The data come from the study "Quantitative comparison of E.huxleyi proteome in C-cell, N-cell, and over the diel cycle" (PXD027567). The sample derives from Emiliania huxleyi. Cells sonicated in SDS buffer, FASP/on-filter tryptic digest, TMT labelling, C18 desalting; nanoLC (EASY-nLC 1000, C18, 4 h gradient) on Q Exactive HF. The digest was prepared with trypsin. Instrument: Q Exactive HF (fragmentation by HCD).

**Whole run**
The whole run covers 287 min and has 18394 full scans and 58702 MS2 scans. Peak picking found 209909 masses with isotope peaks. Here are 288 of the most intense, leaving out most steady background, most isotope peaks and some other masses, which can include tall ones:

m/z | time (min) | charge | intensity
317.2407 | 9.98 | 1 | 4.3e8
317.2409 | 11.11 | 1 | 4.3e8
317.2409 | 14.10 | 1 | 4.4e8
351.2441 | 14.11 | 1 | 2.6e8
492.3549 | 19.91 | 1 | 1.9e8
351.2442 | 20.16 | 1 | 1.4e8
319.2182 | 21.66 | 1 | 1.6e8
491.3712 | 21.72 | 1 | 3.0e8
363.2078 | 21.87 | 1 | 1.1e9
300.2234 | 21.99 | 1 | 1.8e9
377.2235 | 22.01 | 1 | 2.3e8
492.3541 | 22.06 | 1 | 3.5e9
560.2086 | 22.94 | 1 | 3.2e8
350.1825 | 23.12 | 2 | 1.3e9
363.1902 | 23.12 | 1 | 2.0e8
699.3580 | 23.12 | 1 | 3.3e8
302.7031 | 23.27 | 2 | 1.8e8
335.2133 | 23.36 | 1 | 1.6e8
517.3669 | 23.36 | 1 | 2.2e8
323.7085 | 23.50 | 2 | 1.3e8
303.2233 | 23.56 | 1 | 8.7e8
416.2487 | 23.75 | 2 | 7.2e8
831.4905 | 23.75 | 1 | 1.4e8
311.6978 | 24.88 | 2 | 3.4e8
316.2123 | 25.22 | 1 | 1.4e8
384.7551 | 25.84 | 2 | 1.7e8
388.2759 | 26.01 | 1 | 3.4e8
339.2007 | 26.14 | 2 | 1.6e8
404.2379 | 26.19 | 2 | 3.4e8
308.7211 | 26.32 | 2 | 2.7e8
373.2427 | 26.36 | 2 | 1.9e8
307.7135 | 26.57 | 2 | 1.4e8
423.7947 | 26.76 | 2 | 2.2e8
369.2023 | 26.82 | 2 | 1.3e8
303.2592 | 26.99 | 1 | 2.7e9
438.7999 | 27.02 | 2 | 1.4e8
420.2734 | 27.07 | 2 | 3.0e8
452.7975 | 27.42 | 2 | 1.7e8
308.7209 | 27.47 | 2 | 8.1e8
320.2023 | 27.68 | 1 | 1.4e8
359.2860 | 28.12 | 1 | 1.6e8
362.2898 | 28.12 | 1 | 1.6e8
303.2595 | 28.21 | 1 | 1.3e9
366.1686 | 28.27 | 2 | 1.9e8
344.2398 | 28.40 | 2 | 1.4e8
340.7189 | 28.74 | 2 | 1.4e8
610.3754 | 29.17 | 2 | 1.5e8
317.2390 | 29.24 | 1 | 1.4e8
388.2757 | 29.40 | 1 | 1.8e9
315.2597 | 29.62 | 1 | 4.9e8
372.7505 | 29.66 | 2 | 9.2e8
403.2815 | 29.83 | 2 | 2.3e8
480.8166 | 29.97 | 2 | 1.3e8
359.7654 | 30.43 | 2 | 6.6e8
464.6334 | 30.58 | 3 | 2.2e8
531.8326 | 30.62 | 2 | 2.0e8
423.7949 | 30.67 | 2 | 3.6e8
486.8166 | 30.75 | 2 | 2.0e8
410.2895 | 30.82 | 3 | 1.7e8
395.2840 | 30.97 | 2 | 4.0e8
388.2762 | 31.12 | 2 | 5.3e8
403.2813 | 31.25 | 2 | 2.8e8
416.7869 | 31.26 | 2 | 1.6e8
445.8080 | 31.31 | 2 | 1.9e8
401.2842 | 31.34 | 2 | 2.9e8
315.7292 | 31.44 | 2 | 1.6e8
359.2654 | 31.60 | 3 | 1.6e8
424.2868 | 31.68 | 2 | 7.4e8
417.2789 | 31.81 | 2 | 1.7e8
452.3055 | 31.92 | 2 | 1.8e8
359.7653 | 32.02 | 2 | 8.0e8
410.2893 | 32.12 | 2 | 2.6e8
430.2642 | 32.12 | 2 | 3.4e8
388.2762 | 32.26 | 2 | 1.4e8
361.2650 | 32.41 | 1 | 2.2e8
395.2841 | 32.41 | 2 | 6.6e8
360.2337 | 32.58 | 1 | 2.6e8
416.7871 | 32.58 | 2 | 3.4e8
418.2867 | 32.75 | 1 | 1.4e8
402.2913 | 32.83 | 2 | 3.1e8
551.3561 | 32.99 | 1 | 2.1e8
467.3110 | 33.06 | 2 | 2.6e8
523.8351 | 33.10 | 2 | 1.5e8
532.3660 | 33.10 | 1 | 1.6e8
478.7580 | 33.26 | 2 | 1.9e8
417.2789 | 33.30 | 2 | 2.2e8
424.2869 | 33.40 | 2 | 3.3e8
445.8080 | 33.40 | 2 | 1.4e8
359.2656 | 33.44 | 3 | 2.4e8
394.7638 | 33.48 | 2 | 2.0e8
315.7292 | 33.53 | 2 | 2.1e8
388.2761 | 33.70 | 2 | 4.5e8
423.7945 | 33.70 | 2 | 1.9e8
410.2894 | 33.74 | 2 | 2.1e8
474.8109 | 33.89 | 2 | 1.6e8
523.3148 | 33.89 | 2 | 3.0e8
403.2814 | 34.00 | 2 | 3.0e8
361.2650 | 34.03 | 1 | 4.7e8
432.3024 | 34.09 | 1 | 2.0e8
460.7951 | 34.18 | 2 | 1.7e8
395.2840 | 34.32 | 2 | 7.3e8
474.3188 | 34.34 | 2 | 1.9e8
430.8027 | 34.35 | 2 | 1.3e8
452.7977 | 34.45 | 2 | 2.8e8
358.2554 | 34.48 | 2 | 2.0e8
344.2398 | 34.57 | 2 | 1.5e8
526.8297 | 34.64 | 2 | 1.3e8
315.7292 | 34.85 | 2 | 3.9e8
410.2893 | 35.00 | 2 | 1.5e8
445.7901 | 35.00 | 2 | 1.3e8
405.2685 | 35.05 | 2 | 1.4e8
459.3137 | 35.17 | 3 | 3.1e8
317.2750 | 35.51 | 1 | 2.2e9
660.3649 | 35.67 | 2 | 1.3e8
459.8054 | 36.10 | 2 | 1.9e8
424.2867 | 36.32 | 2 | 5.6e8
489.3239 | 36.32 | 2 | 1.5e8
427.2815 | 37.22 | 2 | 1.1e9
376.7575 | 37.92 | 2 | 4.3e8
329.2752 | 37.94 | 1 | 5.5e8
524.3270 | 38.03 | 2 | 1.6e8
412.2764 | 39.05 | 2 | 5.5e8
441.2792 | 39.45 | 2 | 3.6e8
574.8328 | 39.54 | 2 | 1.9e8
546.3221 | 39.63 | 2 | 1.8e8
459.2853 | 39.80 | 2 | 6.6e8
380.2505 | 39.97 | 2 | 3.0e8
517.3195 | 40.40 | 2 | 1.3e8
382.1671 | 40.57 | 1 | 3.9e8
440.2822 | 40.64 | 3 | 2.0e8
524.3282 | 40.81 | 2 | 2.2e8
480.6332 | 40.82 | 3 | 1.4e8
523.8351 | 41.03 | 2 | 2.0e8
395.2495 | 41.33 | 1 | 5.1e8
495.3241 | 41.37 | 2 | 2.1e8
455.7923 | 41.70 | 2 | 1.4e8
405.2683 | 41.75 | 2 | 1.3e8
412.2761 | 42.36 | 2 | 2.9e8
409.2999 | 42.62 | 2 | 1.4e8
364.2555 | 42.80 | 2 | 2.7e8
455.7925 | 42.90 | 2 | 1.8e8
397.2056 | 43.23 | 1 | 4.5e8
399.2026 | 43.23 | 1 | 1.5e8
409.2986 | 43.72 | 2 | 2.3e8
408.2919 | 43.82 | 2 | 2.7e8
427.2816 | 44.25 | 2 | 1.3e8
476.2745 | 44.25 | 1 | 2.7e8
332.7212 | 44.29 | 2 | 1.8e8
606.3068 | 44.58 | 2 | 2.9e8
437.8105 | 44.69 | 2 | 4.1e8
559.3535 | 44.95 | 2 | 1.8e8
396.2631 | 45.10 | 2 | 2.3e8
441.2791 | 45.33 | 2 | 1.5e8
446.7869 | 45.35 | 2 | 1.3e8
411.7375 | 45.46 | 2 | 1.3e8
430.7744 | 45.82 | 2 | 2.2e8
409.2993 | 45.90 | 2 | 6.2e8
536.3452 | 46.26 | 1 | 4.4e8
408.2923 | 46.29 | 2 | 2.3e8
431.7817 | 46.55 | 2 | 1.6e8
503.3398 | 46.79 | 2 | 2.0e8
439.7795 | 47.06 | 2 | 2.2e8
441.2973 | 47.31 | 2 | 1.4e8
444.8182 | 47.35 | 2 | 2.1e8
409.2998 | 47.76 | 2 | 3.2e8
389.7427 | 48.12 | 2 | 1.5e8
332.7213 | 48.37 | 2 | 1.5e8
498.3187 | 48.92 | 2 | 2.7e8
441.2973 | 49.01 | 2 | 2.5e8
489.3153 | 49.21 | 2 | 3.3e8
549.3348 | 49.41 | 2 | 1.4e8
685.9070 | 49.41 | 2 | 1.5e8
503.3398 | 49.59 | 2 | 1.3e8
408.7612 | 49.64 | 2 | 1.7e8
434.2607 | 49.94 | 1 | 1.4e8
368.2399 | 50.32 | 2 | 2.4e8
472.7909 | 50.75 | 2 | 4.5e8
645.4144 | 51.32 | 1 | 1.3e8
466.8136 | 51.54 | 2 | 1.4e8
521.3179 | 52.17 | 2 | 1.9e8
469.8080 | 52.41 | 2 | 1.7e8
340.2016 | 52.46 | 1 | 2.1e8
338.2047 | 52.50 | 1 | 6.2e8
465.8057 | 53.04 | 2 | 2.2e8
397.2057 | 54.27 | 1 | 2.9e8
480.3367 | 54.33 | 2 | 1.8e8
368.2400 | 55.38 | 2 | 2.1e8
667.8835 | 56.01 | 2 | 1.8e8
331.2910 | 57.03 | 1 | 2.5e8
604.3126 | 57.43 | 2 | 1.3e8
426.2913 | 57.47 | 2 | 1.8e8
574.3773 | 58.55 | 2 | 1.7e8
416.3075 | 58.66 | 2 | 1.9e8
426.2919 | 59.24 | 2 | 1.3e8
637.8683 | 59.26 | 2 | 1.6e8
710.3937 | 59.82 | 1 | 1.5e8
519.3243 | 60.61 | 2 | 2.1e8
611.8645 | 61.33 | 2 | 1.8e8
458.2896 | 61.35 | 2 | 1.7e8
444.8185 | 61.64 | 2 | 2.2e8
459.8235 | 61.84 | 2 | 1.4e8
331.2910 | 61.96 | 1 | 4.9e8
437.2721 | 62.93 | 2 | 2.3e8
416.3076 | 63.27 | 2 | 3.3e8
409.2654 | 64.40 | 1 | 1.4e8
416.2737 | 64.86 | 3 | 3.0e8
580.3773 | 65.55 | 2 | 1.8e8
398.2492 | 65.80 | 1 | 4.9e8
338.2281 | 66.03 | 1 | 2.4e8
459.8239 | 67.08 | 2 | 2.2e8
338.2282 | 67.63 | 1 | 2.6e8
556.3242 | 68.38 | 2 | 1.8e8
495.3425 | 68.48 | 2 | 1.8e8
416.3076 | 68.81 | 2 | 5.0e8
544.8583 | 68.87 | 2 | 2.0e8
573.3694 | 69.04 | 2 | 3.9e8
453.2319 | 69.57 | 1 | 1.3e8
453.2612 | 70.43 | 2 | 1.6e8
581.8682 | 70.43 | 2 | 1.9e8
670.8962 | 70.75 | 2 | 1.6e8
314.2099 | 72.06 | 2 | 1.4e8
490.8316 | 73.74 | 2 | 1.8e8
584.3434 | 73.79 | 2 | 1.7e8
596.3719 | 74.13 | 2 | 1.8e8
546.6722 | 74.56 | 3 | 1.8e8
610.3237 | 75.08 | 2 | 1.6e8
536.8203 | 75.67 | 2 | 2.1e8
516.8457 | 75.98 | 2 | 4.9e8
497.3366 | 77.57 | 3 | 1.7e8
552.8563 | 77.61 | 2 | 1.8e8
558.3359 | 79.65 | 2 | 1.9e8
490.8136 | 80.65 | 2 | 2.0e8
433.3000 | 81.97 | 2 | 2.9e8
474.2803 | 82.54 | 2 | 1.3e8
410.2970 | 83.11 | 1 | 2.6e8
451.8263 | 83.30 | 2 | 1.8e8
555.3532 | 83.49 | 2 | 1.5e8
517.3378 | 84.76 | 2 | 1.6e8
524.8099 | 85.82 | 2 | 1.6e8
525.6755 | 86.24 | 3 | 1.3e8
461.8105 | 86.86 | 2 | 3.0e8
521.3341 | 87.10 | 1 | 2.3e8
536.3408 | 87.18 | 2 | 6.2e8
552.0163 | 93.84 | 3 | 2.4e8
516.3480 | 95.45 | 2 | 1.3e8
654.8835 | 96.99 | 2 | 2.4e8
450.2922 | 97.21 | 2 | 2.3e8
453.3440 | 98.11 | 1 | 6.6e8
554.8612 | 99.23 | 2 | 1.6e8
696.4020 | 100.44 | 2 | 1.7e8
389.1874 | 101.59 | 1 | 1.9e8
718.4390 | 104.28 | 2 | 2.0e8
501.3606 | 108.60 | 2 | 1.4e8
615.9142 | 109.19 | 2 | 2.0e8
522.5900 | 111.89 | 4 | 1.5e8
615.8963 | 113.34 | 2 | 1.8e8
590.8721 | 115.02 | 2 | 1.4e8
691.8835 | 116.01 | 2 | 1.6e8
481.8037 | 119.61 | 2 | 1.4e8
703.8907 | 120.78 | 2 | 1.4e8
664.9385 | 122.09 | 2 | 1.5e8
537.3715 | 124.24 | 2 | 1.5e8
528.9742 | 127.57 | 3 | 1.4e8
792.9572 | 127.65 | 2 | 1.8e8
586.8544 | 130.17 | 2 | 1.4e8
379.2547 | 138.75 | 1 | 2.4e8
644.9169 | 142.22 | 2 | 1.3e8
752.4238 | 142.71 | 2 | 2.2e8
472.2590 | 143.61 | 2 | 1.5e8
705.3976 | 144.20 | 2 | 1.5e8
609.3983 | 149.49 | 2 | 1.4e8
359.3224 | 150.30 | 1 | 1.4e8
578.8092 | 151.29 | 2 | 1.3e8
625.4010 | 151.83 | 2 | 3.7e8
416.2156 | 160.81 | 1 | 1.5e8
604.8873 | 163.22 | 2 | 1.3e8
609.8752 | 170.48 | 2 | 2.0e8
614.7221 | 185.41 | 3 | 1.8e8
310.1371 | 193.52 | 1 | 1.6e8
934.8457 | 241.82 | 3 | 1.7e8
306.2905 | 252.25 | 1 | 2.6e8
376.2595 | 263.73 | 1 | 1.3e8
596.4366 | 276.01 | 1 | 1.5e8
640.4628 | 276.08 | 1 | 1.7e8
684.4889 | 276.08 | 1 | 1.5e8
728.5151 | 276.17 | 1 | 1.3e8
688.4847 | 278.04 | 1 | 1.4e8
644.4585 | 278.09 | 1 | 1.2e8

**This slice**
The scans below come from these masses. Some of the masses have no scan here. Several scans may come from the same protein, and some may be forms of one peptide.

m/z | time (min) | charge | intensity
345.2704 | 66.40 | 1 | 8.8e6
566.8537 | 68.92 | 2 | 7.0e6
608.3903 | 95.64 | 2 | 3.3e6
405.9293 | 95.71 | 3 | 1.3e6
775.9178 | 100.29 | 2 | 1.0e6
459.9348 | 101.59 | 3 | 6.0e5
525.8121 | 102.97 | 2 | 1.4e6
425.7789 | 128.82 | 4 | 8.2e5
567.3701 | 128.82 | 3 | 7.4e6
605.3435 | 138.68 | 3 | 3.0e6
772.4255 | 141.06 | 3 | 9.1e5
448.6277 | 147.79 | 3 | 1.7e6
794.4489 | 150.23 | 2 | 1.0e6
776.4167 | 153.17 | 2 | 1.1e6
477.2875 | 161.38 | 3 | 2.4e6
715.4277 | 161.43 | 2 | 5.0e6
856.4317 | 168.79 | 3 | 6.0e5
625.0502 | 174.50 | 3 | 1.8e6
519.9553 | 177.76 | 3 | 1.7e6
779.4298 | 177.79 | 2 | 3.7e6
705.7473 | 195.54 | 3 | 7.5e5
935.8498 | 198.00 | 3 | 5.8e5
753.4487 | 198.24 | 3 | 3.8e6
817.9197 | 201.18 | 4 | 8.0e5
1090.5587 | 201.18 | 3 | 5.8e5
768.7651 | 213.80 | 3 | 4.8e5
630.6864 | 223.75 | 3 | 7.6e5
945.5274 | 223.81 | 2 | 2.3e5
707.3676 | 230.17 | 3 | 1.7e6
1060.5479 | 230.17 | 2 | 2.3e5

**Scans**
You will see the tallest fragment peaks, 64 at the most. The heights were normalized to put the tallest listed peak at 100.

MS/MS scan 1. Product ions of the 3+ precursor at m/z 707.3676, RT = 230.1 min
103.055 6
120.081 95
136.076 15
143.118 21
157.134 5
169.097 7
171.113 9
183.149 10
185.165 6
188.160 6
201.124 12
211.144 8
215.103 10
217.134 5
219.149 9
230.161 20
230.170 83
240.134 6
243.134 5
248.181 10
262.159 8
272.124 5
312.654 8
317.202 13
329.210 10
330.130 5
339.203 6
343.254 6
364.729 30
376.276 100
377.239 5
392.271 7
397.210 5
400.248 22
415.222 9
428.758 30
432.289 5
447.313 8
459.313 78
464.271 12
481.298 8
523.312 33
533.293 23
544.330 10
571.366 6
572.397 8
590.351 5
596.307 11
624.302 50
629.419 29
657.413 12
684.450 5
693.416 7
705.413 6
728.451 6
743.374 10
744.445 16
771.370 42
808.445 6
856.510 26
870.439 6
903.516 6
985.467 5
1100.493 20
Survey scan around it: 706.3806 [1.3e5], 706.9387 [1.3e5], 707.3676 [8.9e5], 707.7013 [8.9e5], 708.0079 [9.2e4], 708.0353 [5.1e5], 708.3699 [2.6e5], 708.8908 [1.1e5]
Explained peaks:
immonium F 120.081
y2-CH4SO++ 230.161
whole tag 230.170
y2++ 262.159
int(VDG) 272.124
b1 317.202
int(VDD) 330.130
y1 376.276
y2-CH4SO 459.313
b2 464.271
y2 523.312
y3-CH4SO 572.397
a3 596.307
b3 624.302
y4-CH4SO 629.419
y4 693.416
a4 743.374
y5-CH4SO 744.445
b4 771.370
y5 808.445
b5 870.439
b6 985.467
b7 1100.493
Leading candidate: [TMT6plex]-SFC[Carbamidomethyl]FVDDLVDGLM[Oxidation]K[TMT6plex] (confident, 99%)
Protein: UDP-glucuronate decarboxylase (EHUX00137_LOCUS19323, R1E5N3)

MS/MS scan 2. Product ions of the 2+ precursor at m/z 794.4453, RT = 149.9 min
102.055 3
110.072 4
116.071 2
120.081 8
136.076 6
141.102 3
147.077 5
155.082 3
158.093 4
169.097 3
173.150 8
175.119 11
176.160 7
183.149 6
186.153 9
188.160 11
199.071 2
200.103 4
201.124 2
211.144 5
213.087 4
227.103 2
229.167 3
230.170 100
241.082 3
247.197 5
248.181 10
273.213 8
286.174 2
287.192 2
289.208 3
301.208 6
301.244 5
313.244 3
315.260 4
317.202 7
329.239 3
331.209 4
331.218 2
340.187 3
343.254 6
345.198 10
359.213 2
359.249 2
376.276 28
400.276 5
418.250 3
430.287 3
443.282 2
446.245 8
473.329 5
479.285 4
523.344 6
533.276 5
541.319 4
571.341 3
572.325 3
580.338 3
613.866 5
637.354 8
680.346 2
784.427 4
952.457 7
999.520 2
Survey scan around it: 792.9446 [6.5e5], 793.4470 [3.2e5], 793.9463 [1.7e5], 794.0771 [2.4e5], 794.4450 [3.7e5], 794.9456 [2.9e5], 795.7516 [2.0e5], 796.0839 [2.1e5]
Explained peaks:
immonium E 102.055
immonium F 120.081
whole tag 230.170
a1 289.208
b1 317.202
y1-NH3 359.249
y1 376.276
a2 418.250
b2 446.245
y2 523.344
b3 533.276
b4 680.346
b7 952.457
Leading candidate: [TMT6plex]-SESFTGNIFK[TMT6plex] (confident, 99%)
Protein: Protein transport protein SEC23 (EHUX00137_LOCUS9994, A0A7S3RXI3)

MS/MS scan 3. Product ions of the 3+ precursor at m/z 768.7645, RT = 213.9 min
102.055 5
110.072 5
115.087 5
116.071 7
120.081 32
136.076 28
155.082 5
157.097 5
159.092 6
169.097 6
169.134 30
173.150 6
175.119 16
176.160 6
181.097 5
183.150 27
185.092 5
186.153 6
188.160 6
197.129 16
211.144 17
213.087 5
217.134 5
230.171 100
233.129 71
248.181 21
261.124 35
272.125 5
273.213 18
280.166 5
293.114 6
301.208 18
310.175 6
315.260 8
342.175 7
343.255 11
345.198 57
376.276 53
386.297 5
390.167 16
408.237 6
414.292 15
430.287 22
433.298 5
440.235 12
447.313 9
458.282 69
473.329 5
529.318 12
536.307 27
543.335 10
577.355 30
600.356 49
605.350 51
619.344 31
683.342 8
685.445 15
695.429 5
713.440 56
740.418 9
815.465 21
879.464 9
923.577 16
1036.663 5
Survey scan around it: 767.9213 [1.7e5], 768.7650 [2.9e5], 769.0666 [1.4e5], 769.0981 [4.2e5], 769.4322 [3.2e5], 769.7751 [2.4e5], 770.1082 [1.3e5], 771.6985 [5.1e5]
Explained peaks:
immonium E 102.055
immonium Y 136.076
whole tag 230.171
a1 273.213
b1 301.208
y3-CH4SO++ 310.175
y3++ 342.175
y1 376.276
a2 386.297
int(PYE) 390.167
y5-CH4SO++ 408.237
b2 414.292
y5++ 440.235
y2 536.307
b3 543.335
b4 600.356
y3-CH4SO 619.344
y3 683.342
a5 685.445
b5-H2O 695.429
b5 713.440
y5-CH4SO 815.465
y5 879.464
b7 923.577
b8 1036.663
Leading candidate: [TMT6plex]-AIEGLPLLPYEPVM[Oxidation]C[Carbamidomethyl]K[TMT6plex] (confident, 99%)
Protein: Protein transport protein SEC23 (EHUX00137_LOCUS9994, A0A7S3RXI3)

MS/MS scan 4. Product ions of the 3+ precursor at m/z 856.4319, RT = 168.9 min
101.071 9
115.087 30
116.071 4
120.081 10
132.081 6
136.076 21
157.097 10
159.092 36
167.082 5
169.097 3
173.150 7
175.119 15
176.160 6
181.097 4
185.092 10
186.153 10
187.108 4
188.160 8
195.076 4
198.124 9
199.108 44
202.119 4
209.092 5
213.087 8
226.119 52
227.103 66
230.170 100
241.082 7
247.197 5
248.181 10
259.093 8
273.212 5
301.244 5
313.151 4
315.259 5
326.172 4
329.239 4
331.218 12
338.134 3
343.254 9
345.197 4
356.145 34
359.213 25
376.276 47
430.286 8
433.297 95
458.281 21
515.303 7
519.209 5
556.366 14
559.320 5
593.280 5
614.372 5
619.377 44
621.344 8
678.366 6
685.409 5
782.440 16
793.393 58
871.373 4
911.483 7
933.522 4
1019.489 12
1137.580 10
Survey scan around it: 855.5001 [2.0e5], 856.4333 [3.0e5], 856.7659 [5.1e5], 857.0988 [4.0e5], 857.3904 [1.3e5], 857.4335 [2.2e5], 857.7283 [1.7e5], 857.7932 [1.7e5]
Explained peaks:
immonium Q 101.071
immonium Y 136.076
int(SP-CO) 157.097
immonium W 159.092
int(SP-H2O) 167.082
int(VS-H2O) 169.097
int(SP) 185.092
int(VS) 187.108
int(PQ-CO) 198.124
int(PE-CO) 199.108
int(PE-H2O) 209.092
int(DP) 213.087
int(PQ) 226.119
int(PE) 227.103
whole tag 230.170
int(EE-H2O) 241.082
int(EE) 259.093
int(SPQ) 313.151
int(PEV) 326.172
a1 331.218
int(PEE-H2O) 338.134
int(PEE) 356.145
b1 359.213
y1 376.276
a2 430.286
y2 433.297
b2 458.281
int(PEEY) 519.209
y3 619.377
b3 621.344
b4 678.366
y4 782.440
b5 793.393
y5 911.483
b7 1019.489
y7 1137.580
Leading candidate: [TMT6plex]-EVYGDPEVSPQPEEYWGK[TMT6plex] (confident, 99%)
Protein: UDP-glucuronate decarboxylase (EHUX00137_LOCUS19323, R1E5N3)

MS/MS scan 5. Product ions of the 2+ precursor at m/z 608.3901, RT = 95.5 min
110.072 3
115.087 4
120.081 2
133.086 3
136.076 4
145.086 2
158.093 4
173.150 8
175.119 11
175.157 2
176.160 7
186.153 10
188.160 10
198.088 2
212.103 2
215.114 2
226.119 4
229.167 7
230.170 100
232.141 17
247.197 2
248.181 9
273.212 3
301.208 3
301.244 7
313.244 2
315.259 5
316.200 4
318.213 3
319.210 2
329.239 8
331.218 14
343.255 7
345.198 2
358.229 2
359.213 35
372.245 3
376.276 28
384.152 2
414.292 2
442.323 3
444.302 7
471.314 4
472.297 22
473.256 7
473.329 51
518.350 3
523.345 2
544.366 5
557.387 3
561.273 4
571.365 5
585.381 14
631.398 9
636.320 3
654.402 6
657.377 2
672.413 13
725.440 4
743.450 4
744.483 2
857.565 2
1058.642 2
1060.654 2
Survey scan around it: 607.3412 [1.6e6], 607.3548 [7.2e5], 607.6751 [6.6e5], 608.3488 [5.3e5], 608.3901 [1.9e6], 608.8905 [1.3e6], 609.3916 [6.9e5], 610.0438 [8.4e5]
Explained peaks:
whole tag 230.170
y4++ 316.200
a1 331.218
b1 359.213
y1 376.276
a2 444.302
b2 472.297
y2 473.329
y3 544.366
a3 557.387
b3 585.381
y4 631.398
b4-H2O 654.402
b4 672.413
b5-H2O 725.440
b5 743.450
y5 744.483
y6 857.565
Leading candidate: [TMT6plex]-ELLSAPK[TMT6plex] (confident, 99%)
Protein: Protein transport protein SEC23 (EHUX00137_LOCUS9994, A0A7S3RXI3)

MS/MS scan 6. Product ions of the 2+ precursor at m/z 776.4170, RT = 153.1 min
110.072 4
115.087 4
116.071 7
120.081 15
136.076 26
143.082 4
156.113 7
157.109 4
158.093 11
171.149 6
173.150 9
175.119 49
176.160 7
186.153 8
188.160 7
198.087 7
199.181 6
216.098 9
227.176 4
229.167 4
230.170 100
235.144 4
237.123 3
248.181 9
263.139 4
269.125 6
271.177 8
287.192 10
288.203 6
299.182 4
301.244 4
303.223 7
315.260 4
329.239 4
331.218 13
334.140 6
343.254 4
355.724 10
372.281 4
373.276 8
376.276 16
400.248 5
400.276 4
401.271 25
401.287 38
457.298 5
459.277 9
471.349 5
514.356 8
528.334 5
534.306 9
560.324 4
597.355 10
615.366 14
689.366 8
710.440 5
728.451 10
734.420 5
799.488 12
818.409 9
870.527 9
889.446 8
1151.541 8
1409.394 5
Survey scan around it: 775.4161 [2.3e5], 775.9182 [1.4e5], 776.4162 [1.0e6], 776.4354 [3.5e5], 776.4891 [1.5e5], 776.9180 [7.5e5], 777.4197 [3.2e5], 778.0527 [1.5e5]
Explained peaks:
immonium F 120.081
y1-H2O 157.109
y1-NH3 158.093
y1 175.119
whole tag 230.170
y2-NH3 271.177
y2 288.203
a1 303.223
b1 331.218
int(AFD) 334.140
y3 401.287
b2 459.277
b3 560.324
b4 689.366
y6 734.420
b5 818.409
b6 889.446
b8 1151.541
Leading candidate: [TMT6plex]-TQTEEAFDILR (confident, 99%)
Protein: Protein transport protein SEC23 (EHUX00137_LOCUS9994, A0A7S3RXI3)

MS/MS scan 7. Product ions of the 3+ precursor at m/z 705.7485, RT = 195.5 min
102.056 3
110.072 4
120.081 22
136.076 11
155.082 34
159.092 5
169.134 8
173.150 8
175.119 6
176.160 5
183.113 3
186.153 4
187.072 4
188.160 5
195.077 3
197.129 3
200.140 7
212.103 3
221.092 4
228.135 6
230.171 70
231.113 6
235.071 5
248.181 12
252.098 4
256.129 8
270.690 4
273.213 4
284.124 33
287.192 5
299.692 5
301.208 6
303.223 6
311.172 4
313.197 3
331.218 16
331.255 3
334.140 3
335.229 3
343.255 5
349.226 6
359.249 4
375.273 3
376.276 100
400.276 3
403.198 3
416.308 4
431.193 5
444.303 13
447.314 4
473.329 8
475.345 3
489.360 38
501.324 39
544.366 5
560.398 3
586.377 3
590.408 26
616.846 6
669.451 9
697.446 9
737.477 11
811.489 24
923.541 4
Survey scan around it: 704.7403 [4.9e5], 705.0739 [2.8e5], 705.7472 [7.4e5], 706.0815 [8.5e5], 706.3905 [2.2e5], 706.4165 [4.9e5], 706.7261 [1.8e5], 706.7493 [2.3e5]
Explained peaks:
immonium E 102.056
immonium F 120.081
int(GP) 155.082
int(PV-CO) 169.134
int(GE) 187.072
int(PV) 197.129
int(NI-CO) 200.140
int(NP) 212.103
int(NI) 228.135
whole tag 230.171
int(PGE) 284.124
y3-NH3++ 287.192
a1 303.223
int(PVN) 311.172
b1 331.218
int(GEF) 334.140
y1-NH3 359.249
y1 376.276
a2 416.308
int(PGEF) 431.193
b2 444.303
a3 473.329
y2 489.360
b3 501.324
y3 590.408
a5 669.451
b5 697.446
y4 737.477
b6 811.489
y6 923.541
Leading candidate: [TMT6plex]-TIGPVNIGNPGEFTIK[TMT6plex] (confident, 99%)
Protein: UDP-glucuronate decarboxylase (EHUX00137_LOCUS19323, R1E5N3)

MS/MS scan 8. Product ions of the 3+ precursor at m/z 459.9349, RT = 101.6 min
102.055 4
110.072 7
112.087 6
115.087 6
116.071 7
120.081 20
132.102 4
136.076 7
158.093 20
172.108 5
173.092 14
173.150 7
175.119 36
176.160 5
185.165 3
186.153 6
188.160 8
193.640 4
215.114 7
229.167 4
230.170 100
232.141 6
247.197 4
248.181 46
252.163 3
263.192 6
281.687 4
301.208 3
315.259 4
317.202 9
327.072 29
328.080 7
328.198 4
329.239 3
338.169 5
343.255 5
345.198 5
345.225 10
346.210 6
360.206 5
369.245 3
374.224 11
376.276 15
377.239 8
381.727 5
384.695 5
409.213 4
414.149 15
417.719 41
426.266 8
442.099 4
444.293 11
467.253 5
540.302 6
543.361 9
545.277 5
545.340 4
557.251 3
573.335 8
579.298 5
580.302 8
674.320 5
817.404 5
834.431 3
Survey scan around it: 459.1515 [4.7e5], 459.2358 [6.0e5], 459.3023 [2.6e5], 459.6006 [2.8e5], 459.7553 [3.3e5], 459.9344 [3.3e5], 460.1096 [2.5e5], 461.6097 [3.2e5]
Explained peaks:
immonium E 102.055
immonium R-NH3 112.087
immonium F 120.081
y1-NH3 158.093
y1 175.119
b1++ 193.640
y2-NH3 215.114
whole tag 230.170
y2 232.141
y3-NH3 328.198
y3 345.225
b4++ 360.206
b5++ 417.719
b2-NH3 426.266
y4 444.293
b6++ 467.253
y5 543.361
b8++ 573.335
b5-NH3 817.404
b5 834.431
Leading candidate: [TMT6plex]-RGFEDVVLGR as its M+1 isotope (confident, 99%)
Protein: Uncharacterized protein (EHUX00137_LOCUS27281, A0A7S3WN47)

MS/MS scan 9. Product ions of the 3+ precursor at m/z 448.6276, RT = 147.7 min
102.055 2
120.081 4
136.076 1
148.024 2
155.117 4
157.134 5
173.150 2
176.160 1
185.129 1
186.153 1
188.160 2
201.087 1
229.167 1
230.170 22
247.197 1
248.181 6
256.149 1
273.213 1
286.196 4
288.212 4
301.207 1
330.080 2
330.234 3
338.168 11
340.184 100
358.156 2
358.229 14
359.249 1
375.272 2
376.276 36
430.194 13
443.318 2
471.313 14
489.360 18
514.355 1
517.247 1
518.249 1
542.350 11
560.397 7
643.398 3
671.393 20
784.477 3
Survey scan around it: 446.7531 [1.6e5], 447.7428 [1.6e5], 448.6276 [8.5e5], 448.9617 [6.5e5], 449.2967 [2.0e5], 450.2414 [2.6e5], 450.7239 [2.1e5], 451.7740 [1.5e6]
Explained peaks:
immonium E 102.055
whole tag 230.170
a1 330.234
b1 358.229
y1-NH3 359.249
y1 376.276
a2 443.318
b2 471.313
y2 489.360
a3 514.355
b3 542.350
y3 560.397
a4 643.398
b4 671.393
b5 784.477
Leading candidate: [TMT6plex]-QLAELAIK[TMT6plex] (confident, 98%)
Protein: UDP-glucuronate decarboxylase (EHUX00137_LOCUS19323, R1E5N3)

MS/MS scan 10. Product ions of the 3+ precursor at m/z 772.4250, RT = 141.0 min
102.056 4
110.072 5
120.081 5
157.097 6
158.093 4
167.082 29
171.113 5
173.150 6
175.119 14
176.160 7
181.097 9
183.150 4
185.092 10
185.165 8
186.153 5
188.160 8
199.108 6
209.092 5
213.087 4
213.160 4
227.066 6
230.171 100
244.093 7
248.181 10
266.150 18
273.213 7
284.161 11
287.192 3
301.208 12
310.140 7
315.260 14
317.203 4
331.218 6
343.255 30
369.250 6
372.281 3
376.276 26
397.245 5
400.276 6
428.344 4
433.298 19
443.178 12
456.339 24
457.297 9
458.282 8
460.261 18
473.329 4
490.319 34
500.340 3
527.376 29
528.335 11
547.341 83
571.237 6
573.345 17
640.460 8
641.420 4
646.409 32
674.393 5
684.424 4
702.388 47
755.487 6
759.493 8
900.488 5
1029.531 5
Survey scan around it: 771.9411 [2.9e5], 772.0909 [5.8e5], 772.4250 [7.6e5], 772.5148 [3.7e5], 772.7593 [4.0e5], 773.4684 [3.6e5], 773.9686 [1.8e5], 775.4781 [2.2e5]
Explained peaks:
immonium E 102.056
whole tag 230.171
int(PSV-H2O) 266.150
int(PSV) 284.161
b1 331.218
int(VIVG) 369.250
y1 376.276
int(PSVI) 397.245
y2 433.298
int(PTED) 443.178
b2 460.261
y3 490.319
y4 547.341
int(PTEDQ) 571.237
b3 573.345
y5 646.409
a4 674.393
b4 702.388
y6 759.493
b6 900.488
b7 1029.531
Leading candidate: [TMT6plex]-TEIEPTEDQPSVIVGGGK[TMT6plex] as its M+1 isotope (confident, 99%)
Protein: Uncharacterized protein (EHUX00137_LOCUS27281, A0A7S3WN47)

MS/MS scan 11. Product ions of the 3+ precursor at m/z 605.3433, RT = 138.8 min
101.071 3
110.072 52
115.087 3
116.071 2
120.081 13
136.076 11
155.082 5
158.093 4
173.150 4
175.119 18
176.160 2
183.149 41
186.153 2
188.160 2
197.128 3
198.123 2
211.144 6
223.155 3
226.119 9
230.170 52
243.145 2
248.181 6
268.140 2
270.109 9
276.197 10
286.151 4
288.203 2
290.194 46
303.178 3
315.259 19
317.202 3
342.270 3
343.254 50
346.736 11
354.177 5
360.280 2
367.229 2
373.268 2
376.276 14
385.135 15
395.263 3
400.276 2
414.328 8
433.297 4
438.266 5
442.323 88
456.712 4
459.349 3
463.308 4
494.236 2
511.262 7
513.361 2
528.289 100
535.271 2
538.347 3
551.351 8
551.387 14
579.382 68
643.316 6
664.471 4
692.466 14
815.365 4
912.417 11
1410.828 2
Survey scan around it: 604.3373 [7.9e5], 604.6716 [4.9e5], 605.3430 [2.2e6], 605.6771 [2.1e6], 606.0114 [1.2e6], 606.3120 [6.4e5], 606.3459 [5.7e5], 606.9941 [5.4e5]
Explained peaks:
immonium Q 101.071
immonium H 110.072
int(PG) 155.082
y1-NH3 158.093
y1 175.119
int(LP-CO) 183.149
int(PQ-CO) 198.123
int(LP) 211.144
int(PQ) 226.119
whole tag 230.170
int(PGD) 270.109
y2-NH3 286.151
b3++ 290.194
y2 303.178
a1 315.259
b1 343.254
b4++ 346.736
int(PQQ) 354.177
int(PGDD) 385.135
b5++ 395.263
a2 414.328
b2 442.323
y8++ 456.712
y4-NH3 511.262
y4 528.289
a3 551.387
b3 579.382
y5 643.316
a4 664.471
b4 692.466
y7 815.365
y8 912.417
Leading candidate: [TMT6plex]-IVHLPLPGDDPQQR (confident, 99%)
Protein: UDP-glucuronate decarboxylase (EHUX00137_LOCUS19323, R1E5N3)

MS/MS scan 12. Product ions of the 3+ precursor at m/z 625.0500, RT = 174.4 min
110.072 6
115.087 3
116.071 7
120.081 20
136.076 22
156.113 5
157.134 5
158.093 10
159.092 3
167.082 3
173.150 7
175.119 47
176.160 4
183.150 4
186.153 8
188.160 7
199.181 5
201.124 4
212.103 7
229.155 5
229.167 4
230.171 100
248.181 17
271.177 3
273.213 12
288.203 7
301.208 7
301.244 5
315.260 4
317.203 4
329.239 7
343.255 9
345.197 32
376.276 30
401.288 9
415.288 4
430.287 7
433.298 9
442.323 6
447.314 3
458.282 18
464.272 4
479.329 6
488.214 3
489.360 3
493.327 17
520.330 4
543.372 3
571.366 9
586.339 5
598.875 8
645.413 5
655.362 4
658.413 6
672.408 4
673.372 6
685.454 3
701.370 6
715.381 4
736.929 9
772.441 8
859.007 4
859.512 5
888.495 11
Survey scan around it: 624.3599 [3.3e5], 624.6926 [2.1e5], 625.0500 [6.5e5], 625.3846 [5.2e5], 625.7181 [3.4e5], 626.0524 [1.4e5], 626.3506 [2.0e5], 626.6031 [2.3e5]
Explained peaks:
immonium F 120.081
y1-NH3 158.093
y1 175.119
whole tag 230.171
y2-NH3 271.177
y2 288.203
a1 317.203
b1 345.197
y3 401.288
a2 430.287
b2 458.282
int(PNFE) 488.214
b5++ 493.327
a3 543.372
b3 571.366
b7++ 598.875
b8++ 672.408
b9++ 736.929
y7 888.495
Leading candidate: [TMT6plex]-DLIGK[TMT6plex]PNFELIR (confident, 99%)
Protein: UDP-glucuronate decarboxylase (EHUX00137_LOCUS19323, R1E5N3)

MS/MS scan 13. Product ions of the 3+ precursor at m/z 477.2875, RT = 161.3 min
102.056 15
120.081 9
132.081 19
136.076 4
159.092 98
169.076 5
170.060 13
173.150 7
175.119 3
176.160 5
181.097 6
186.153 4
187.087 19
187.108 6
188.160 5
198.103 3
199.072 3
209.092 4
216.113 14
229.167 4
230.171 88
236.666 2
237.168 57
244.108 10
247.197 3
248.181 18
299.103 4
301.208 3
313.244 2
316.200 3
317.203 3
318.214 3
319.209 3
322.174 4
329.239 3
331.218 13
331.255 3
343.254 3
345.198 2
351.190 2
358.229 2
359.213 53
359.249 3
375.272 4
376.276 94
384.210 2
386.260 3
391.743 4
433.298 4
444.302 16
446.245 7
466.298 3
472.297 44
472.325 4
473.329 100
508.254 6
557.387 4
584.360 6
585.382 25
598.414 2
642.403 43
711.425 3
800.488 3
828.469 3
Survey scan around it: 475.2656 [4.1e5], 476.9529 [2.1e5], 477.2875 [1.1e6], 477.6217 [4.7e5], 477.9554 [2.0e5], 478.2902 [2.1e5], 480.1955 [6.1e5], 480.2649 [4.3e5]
Explained peaks:
immonium E 102.056
immonium W 159.092
int(GW-CO) 216.113
whole tag 230.171
y2++ 237.168
int(GW) 244.108
a1 331.218
b1 359.213
y1-NH3 359.249
y1 376.276
a2 444.302
b2 472.297
y2 473.329
a3 557.387
y3-H2O 584.360
b3 585.382
b4 642.403
Leading candidate: [TMT6plex]-EILGWEPK[TMT6plex] (confident, 99%)
Protein: UDP-glucuronate decarboxylase (EHUX00137_LOCUS19323, R1E5N3)

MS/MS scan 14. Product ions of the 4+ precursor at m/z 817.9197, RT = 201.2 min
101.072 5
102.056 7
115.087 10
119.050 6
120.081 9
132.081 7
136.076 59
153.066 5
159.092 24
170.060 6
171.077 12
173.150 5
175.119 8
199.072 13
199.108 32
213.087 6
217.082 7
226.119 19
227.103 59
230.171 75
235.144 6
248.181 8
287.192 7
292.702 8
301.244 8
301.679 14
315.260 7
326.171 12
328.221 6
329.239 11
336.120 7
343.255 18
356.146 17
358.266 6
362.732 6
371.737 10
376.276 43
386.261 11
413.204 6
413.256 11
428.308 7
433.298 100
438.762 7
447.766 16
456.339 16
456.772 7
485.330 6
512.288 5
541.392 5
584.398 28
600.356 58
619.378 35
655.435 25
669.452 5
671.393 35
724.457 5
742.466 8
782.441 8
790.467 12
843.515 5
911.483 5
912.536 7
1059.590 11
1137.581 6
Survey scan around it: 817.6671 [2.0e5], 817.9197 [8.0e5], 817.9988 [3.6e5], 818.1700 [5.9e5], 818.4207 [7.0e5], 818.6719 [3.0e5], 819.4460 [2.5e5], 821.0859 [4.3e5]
Explained peaks:
immonium Q 101.072
immonium E 102.056
immonium Y 136.076
immonium W 159.092
int(SE-H2O) 199.072
int(PE-CO) 199.108
int(DP) 213.087
int(SE) 217.082
int(PQ) 226.119
int(PE) 227.103
whole tag 230.171
y3-NH3++ 301.679
a1 315.260
int(PEV) 326.171
int(YGD) 336.120
b1 343.255
int(PEE) 356.146
y1-H2O 358.266
y1 376.276
int(PEVS) 413.204
y2 433.298
b2 456.339
b3 584.398
y3 619.378
b4 655.435
b5-H2O 724.457
b5 742.466
y4 782.441
b6 843.515
y5 911.483
b7-H2O 912.536
b8 1059.590
y7 1137.581
Leading candidate: [TMT6plex]-LLQASTSEVYGDPEVSPQPEEYWGK[TMT6plex] as its M+1 isotope (confident, 99%)
Protein: UDP-glucuronate decarboxylase (EHUX00137_LOCUS19323, R1E5N3)

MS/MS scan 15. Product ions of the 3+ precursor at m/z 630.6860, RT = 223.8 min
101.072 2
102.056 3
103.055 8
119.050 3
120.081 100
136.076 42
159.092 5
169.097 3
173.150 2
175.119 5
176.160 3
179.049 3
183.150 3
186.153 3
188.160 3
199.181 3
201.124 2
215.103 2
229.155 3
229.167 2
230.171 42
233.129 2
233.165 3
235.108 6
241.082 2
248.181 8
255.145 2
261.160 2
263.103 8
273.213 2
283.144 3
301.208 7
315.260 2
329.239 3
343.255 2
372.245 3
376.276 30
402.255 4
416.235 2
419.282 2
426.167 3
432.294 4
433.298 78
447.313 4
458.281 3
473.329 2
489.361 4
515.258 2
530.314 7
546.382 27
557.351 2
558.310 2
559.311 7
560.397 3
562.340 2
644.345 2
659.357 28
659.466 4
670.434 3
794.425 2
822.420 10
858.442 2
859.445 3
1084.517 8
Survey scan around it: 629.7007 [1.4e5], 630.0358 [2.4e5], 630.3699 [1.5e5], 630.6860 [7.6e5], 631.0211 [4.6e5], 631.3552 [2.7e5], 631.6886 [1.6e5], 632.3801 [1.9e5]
Explained peaks:
immonium Q 101.072
immonium E 102.056
immonium F 120.081
immonium Y 136.076
whole tag 230.171
int(FL-CO) 233.165
int(FD-CO) 235.108
int(FL) 261.160
int(FD) 263.103
a1 273.213
b1 301.208
y1 376.276
b2 402.255
int(YFD) 426.167
y2 433.298
b3 530.314
y3 546.382
b4 659.357
y4 659.466
a5 794.425
b5 822.420
b7 1084.517
Leading candidate: [TMT6plex]-ATQEYFDFLLGK[TMT6plex] (confident, 99%)
Protein: Uncharacterized protein (EHUX00137_LOCUS27281, A0A7S3WN47)

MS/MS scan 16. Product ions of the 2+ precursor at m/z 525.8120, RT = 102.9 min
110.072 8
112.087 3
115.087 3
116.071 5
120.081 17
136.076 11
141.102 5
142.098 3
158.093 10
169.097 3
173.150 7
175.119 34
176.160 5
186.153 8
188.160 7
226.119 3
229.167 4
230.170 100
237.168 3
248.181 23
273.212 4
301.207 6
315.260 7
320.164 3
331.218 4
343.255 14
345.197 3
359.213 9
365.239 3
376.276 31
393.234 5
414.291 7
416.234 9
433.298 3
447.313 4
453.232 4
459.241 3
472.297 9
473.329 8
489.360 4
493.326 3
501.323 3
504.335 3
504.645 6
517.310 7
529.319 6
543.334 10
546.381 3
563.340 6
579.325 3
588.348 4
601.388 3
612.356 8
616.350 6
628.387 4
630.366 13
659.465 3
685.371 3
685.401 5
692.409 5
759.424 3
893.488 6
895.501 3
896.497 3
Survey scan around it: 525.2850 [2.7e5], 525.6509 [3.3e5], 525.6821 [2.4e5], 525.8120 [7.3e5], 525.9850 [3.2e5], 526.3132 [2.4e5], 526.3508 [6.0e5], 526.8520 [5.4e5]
Explained peaks:
immonium R-NH3 112.087
immonium F 120.081
y1-NH3 158.093
y1 175.119
whole tag 230.170
a1 331.218
b1 359.213
b2 472.297
b3 543.334
y5 579.325
b4-H2O 612.356
b4 630.366
y6 692.409
b5-H2O 759.424
Leading candidate: [TMT6plex]-ELASFVR (possible, 55%)
Protein: Uncharacterized protein (EHUX00137_LOCUS27281, A0A7S3WN47), if the peptide is right

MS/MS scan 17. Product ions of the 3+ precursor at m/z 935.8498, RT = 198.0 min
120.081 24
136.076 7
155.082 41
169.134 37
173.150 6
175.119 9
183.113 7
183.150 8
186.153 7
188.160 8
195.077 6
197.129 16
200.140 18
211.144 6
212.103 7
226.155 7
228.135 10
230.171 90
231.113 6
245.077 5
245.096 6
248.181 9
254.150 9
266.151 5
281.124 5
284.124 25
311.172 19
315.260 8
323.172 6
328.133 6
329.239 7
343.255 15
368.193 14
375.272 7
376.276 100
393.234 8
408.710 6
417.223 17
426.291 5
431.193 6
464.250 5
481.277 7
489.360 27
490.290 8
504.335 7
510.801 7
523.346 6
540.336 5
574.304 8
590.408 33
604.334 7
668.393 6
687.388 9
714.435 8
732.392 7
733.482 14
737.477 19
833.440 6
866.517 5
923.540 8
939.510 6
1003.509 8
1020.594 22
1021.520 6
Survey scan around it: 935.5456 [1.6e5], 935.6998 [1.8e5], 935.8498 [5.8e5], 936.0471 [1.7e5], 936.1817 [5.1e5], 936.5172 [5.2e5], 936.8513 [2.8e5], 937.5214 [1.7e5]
Relative to scan 7, the neutral mass is about 690.30 Da heavier. The peaks in common include that scan's y1, y2, y3, y4 and y6. Moved by the same mass: scan 7's b1 to 1021.520 (b7 here).
Explained peaks:
immonium F 120.081
whole tag 230.171
int(GPV) 254.150
int(PGE) 284.124
int(PVN) 311.172
a1 315.260
b1 343.255
int(GPVN) 368.193
y1 376.276
b2-CH4SO 426.291
int(PGEF) 431.193
int(PVNIG) 481.277
y2 489.360
b2 490.290
y7++ 510.801
b3-CH4SO 540.336
y3 590.408
b3 604.334
b4-CH4SO 668.393
b4 732.392
y4 737.477
b5 833.440
y5 866.517
y6 923.540
b7-H2O 1003.509
y7 1020.594
b7 1021.520
Leading candidate: [TMT6plex]-LM[Oxidation]NQTSTIGPVNIGNPGEFTIK[TMT6plex] (confident, 99%)
Protein: UDP-glucuronate decarboxylase (EHUX00137_LOCUS19323, R1E5N3)

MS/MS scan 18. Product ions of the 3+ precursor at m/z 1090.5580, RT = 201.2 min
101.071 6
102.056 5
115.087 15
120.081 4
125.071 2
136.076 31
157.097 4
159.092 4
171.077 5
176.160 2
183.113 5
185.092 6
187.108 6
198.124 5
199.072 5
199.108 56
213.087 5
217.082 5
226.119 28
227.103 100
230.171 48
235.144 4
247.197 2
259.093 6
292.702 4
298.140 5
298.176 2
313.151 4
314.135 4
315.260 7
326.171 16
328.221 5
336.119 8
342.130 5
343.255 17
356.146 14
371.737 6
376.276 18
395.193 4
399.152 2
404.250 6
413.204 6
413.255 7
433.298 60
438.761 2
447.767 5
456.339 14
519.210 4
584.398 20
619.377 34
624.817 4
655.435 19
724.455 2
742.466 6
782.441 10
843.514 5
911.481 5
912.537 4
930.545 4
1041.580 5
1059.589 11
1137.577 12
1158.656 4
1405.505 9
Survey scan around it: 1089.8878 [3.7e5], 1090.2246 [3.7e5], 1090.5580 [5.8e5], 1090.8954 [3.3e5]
Explained peaks:
immonium Q 101.071
immonium E 102.056
immonium Y 136.076
immonium W 159.092
whole tag 230.171
int(SPQ) 313.151
a1 315.260
int(PEV) 326.171
int(YGD) 336.119
int(DPE) 342.130
b1 343.255
int(PEE) 356.146
y1 376.276
int(GDPE) 399.152
int(PEVS) 413.204
y2 433.298
b2 456.339
int(PEEY) 519.210
b3 584.398
y3 619.377
b4 655.435
b5-H2O 724.455
b5 742.466
y4 782.441
b6 843.514
y5 911.481
b7-H2O 912.537
b7 930.545
b8-H2O 1041.580
b8 1059.589
y7 1137.577
b9 1158.656
Leading candidate: [TMT6plex]-LLQASTSEVYGDPEVSPQPEEYWGK[TMT6plex] as its M+2 isotope (confident, 99%)
Protein: UDP-glucuronate decarboxylase (EHUX00137_LOCUS19323, R1E5N3)

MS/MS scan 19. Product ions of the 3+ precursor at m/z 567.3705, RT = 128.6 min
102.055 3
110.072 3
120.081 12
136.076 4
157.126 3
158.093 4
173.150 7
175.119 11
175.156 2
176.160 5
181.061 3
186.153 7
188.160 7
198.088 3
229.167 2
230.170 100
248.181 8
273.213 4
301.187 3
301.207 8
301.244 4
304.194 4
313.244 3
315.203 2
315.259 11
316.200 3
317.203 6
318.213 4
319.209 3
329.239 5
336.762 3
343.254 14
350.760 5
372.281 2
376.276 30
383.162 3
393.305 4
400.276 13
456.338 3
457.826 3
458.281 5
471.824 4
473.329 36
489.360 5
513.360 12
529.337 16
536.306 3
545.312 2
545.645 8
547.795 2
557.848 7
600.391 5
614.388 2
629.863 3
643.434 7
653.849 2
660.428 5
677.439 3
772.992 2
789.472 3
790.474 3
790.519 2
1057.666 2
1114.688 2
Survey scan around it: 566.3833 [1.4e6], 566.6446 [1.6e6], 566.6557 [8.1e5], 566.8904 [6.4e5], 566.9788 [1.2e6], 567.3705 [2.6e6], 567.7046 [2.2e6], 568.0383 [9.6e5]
Explained peaks:
immonium E 102.055
whole tag 230.170
a1 315.259
b1 343.254
b2++ 350.760
y1 376.276
b4++ 471.824
y2 473.329
b5++ 529.337
b6++ 557.848
int(K[TMT6plex]LE) 600.391
b7++ 614.388
y4 643.434
b5 1057.666
b6 1114.688
Leading candidate: [TMT6plex]-IK[TMT6plex]LEDGLPK[TMT6plex] (confident, 99%)
Protein: UDP-glucuronate decarboxylase (EHUX00137_LOCUS19323, R1E5N3)

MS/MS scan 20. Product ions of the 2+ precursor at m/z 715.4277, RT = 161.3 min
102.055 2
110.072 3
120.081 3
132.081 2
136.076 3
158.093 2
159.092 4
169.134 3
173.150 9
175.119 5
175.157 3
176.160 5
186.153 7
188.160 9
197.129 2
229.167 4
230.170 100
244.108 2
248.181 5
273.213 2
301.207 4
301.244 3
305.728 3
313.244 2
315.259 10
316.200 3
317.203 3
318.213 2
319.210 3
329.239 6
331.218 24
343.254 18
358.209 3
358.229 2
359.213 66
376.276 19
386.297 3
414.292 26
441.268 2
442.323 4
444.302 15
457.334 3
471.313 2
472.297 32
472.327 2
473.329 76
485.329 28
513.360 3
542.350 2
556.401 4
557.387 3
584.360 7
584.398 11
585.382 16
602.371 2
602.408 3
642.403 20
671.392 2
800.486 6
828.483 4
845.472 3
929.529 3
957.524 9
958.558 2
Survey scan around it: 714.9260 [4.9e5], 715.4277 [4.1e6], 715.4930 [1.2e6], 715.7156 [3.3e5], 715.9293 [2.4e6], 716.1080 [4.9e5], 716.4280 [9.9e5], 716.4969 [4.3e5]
The same neutral mass as scan 13, at another charge and at about the same time. Recurring here: that scan's b1, b2, b3, b4, y1 and y2.
Explained peaks:
immonium E 102.055
immonium W 159.092
whole tag 230.170
int(GW) 244.108
a1 331.218
b1 359.213
y1 376.276
a2 444.302
b2 472.297
y2 473.329
a3 557.387
y3-H2O 584.360
b3 585.382
y3 602.371
b4 642.403
a5 800.486
b5 828.483
y5 845.472
a6 929.529
b6 957.524
y6 958.558
Leading candidate: [TMT6plex]-EILGWEPK[TMT6plex] (confident, 99%)
Protein: UDP-glucuronate decarboxylase (EHUX00137_LOCUS19323, R1E5N3)

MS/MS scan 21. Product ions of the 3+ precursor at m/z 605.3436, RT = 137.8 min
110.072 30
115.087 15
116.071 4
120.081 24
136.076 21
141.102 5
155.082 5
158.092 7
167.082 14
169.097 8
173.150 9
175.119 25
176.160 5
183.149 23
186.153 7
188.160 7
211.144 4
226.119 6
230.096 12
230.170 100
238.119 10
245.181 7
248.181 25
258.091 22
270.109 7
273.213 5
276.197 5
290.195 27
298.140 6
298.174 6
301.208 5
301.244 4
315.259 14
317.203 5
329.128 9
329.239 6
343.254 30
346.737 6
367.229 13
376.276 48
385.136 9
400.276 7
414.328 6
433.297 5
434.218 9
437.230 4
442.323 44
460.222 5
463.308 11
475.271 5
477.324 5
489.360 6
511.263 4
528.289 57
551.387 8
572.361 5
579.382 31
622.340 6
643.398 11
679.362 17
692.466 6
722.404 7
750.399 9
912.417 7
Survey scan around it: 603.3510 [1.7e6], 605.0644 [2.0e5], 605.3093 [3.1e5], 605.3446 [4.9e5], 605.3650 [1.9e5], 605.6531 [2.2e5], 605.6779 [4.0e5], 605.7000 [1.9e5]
Same precursor as scan 11. Recurring here: that scan's b2, b3, b3++, b4, b4++, y1, y4 and y8.
Explained peaks:
immonium H 110.072
y1-NH3 158.092
y1 175.119
whole tag 230.170
int(PGD) 270.109
b3++ 290.195
a1 315.259
b1 343.254
b4++ 346.737
int(PGDD) 385.136
a2 414.328
b2 442.323
y4-NH3 511.263
y4 528.289
a3 551.387
b3 579.382
b4 692.466
y8 912.417
Leading candidate: [TMT6plex]-IVHLPLPGDDPQQR (confident, 99%)
Protein: UDP-glucuronate decarboxylase (EHUX00137_LOCUS19323, R1E5N3)

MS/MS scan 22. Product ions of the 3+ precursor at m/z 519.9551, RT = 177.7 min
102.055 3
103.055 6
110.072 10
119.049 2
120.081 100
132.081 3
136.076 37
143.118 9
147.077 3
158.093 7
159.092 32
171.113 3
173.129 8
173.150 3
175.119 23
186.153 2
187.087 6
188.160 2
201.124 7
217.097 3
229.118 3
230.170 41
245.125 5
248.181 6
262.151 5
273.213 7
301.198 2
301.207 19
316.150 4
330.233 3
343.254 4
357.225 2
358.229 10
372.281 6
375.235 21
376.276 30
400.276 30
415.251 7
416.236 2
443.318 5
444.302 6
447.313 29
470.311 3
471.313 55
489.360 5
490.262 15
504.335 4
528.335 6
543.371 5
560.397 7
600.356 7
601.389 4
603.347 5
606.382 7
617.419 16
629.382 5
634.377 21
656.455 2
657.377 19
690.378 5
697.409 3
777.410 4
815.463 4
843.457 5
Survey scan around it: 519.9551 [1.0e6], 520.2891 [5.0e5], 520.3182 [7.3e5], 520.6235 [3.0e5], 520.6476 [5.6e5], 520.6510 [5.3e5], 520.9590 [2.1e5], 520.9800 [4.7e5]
Explained peaks:
immonium F 120.081
immonium Y 136.076
int(VA-CO) 143.118
y1-NH3 158.093
int(VA) 171.113
int(SL-CO) 173.129
y1 175.119
int(SL) 201.124
int(LD) 229.118
whole tag 230.170
y2-NH3 245.125
y2 262.151
a1 273.213
b1 301.207
int(SLD) 316.150
y3-H2O 357.225
a2 372.281
y3 375.235
b2 400.276
a3 443.318
b3 471.313
y4 490.262
y5 603.347
a4 606.382
b4 634.377
y6 690.378
y7 777.410
Leading candidate: [TMT6plex]-AVAYFSSLDLSR (confident, 99%)
Protein: UDP-glucuronate decarboxylase (EHUX00137_LOCUS19323, R1E5N3)
Probably co-isolated: [TMT6plex]-QLGEWVGLAK[TMT6plex], charge 3, m/z 520.32; its peaks: y1 376.276, y2 447.313, b3 528.335, y3 560.397, y4 617.419, b4 657.377, b5 843.457

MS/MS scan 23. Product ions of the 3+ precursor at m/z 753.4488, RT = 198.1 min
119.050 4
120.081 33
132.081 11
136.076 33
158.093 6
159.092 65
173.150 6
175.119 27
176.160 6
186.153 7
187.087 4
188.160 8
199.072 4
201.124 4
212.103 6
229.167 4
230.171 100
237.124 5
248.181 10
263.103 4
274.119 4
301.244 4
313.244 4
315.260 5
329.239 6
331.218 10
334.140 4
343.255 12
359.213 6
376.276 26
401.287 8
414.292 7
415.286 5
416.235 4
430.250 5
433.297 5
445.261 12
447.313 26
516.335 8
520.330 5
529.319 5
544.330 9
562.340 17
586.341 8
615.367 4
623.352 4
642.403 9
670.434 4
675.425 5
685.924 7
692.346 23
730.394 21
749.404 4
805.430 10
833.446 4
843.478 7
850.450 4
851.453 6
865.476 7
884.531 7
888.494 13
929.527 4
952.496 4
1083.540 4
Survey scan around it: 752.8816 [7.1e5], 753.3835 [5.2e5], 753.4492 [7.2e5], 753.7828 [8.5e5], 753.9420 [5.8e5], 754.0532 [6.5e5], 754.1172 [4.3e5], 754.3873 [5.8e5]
Against scan 12, this peptide measures about 385.20 Da heavier. Recurring here: scan 12's y1, y3 and y7. Moved by the same mass, divided by the ion's charge: scan 12's b1 to 730.394 (b5 here), b2 to 843.478 (b6 here), b5++ to 685.924 (b9++ here), b9++ to 929.527 (b13++ here).
Explained peaks:
immonium F 120.081
y1-NH3 158.093
y1 175.119
whole tag 230.171
b1 331.218
y3 401.287
b2 445.261
a3 516.335
b3 544.330
b4 615.367
b9++ 685.924
b5 730.394
b6 843.478
y7 888.494
b13++ 929.527
Leading candidate: [TMT6plex]-TNVADLIGK[TMT6plex]PNFELIR (confident, 99%)
Protein: UDP-glucuronate decarboxylase (EHUX00137_LOCUS19323, R1E5N3)

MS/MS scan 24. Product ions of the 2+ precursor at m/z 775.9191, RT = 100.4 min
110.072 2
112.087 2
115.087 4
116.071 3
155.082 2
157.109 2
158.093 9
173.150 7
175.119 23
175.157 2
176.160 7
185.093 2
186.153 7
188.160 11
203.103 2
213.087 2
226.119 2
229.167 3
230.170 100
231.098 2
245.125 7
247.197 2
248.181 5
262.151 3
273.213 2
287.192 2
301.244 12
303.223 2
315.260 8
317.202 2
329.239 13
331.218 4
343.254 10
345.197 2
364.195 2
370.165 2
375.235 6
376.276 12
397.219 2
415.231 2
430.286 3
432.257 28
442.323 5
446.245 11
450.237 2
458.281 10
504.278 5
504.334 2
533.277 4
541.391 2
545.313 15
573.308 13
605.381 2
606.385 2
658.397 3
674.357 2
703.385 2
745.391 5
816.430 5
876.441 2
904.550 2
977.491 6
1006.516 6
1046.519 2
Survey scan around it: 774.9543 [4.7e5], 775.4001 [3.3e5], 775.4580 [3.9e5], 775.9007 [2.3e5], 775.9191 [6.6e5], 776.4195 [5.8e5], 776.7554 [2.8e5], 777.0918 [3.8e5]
Explained peaks:
immonium R-NH3 112.087
y1-H2O 157.109
y1-NH3 158.093
y1 175.119
whole tag 230.170
y2-NH3 245.125
y2 262.151
a1 301.244
b1 329.239
y3 375.235
y4-NH3 415.231
b2 430.286
y4 432.257
b3 545.313
b4 658.397
y10 1006.516
Leading candidate: [TMT6plex]-VTDLSGTTDGLSR (probable, 95%)
Protein: Uncharacterized protein (EHUX00137_LOCUS27281, A0A7S3WN47)

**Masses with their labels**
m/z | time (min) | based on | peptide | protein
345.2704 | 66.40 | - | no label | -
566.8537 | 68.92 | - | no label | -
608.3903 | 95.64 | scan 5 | [TMT6plex]-ELLSAPK[TMT6plex] | Protein transport protein SEC23 (A0A7S3RXI3)
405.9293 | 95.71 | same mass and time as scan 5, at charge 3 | [TMT6plex]-ELLSAPK[TMT6plex] | Protein transport protein SEC23 (A0A7S3RXI3)
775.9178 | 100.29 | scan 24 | [TMT6plex]-VTDLSGTTDGLSR | Uncharacterized protein (A0A7S3WN47)
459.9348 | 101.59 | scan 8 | [TMT6plex]-RGFEDVVLGR as its M+1 isotope | Uncharacterized protein (A0A7S3WN47)
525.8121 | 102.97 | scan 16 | [TMT6plex]-ELASFVR (uncertain) | Uncharacterized protein (A0A7S3WN47), if the peptide is right
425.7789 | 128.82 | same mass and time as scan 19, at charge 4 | [TMT6plex]-IK[TMT6plex]LEDGLPK[TMT6plex] | UDP-glucuronate decarboxylase (R1E5N3)
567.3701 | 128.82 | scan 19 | [TMT6plex]-IK[TMT6plex]LEDGLPK[TMT6plex] | UDP-glucuronate decarboxylase (R1E5N3)
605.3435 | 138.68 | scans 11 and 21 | [TMT6plex]-IVHLPLPGDDPQQR | UDP-glucuronate decarboxylase (R1E5N3)
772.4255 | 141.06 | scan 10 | [TMT6plex]-TEIEPTEDQPSVIVGGGK[TMT6plex] as its M+1 isotope | Uncharacterized protein (A0A7S3WN47)
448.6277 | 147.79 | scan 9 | [TMT6plex]-QLAELAIK[TMT6plex] | UDP-glucuronate decarboxylase (R1E5N3)
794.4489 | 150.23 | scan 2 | [TMT6plex]-SESFTGNIFK[TMT6plex] | Protein transport protein SEC23 (A0A7S3RXI3)
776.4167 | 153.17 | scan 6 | [TMT6plex]-TQTEEAFDILR | Protein transport protein SEC23 (A0A7S3RXI3)
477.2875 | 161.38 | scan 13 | [TMT6plex]-EILGWEPK[TMT6plex] | UDP-glucuronate decarboxylase (R1E5N3)
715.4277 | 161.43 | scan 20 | [TMT6plex]-EILGWEPK[TMT6plex] | UDP-glucuronate decarboxylase (R1E5N3)
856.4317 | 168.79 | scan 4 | [TMT6plex]-EVYGDPEVSPQPEEYWGK[TMT6plex] | UDP-glucuronate decarboxylase (R1E5N3)
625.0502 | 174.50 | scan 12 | [TMT6plex]-DLIGK[TMT6plex]PNFELIR | UDP-glucuronate decarboxylase (R1E5N3)
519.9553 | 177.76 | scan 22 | [TMT6plex]-AVAYFSSLDLSR | UDP-glucuronate decarboxylase (R1E5N3)
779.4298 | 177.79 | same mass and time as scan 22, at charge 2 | [TMT6plex]-AVAYFSSLDLSR | UDP-glucuronate decarboxylase (R1E5N3)
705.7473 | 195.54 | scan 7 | [TMT6plex]-TIGPVNIGNPGEFTIK[TMT6plex] | UDP-glucuronate decarboxylase (R1E5N3)
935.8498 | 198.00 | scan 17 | [TMT6plex]-LM[Oxidation]NQTSTIGPVNIGNPGEFTIK[TMT6plex] | UDP-glucuronate decarboxylase (R1E5N3)
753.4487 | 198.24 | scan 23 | [TMT6plex]-TNVADLIGK[TMT6plex]PNFELIR | UDP-glucuronate decarboxylase (R1E5N3)
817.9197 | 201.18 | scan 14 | [TMT6plex]-LLQASTSEVYGDPEVSPQPEEYWGK[TMT6plex] as its M+1 isotope | UDP-glucuronate decarboxylase (R1E5N3)
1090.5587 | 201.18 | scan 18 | [TMT6plex]-LLQASTSEVYGDPEVSPQPEEYWGK[TMT6plex] as its M+2 isotope | UDP-glucuronate decarboxylase (R1E5N3)
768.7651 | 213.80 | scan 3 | [TMT6plex]-AIEGLPLLPYEPVM[Oxidation]C[Carbamidomethyl]K[TMT6plex] | Protein transport protein SEC23 (A0A7S3RXI3)
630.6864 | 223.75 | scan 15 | [TMT6plex]-ATQEYFDFLLGK[TMT6plex] | Uncharacterized protein (A0A7S3WN47)
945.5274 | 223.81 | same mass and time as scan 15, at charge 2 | [TMT6plex]-ATQEYFDFLLGK[TMT6plex] | Uncharacterized protein (A0A7S3WN47)
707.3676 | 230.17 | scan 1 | [TMT6plex]-SFC[Carbamidomethyl]FVDDLVDGLM[Oxidation]K[TMT6plex] | UDP-glucuronate decarboxylase (R1E5N3)
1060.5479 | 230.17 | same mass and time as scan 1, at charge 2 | [TMT6plex]-SFC[Carbamidomethyl]FVDDLVDGLM[Oxidation]K[TMT6plex] | UDP-glucuronate decarboxylase (R1E5N3)

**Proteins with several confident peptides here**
- Scans 1, 4, 7, 9, 11, 12, 13, 14, 17, 18, 19, 20, 21, 22 and 23: 12 peptides of UDP-glucuronate decarboxylase (EHUX00137_LOCUS19323, R1E5N3). These scans cover residues 51-66, 121-145, 222-265, 273-286 and 295-323 of its 349 residues.
- Scans 2, 3, 5 and 6: 4 peptides of Protein transport protein SEC23 (EHUX00137_LOCUS9994, A0A7S3RXI3). These scans cover residues 62-77, 397-406, 559-569 and 708-714 of its 788 residues.
- Scans 8, 10, 15 and 24: 4 peptides of Uncharacterized protein (EHUX00137_LOCUS27281, A0A7S3WN47). These scans cover residues 43-72, 84-93 and 170-182 of its 348 residues. Scan 16 may belong here too.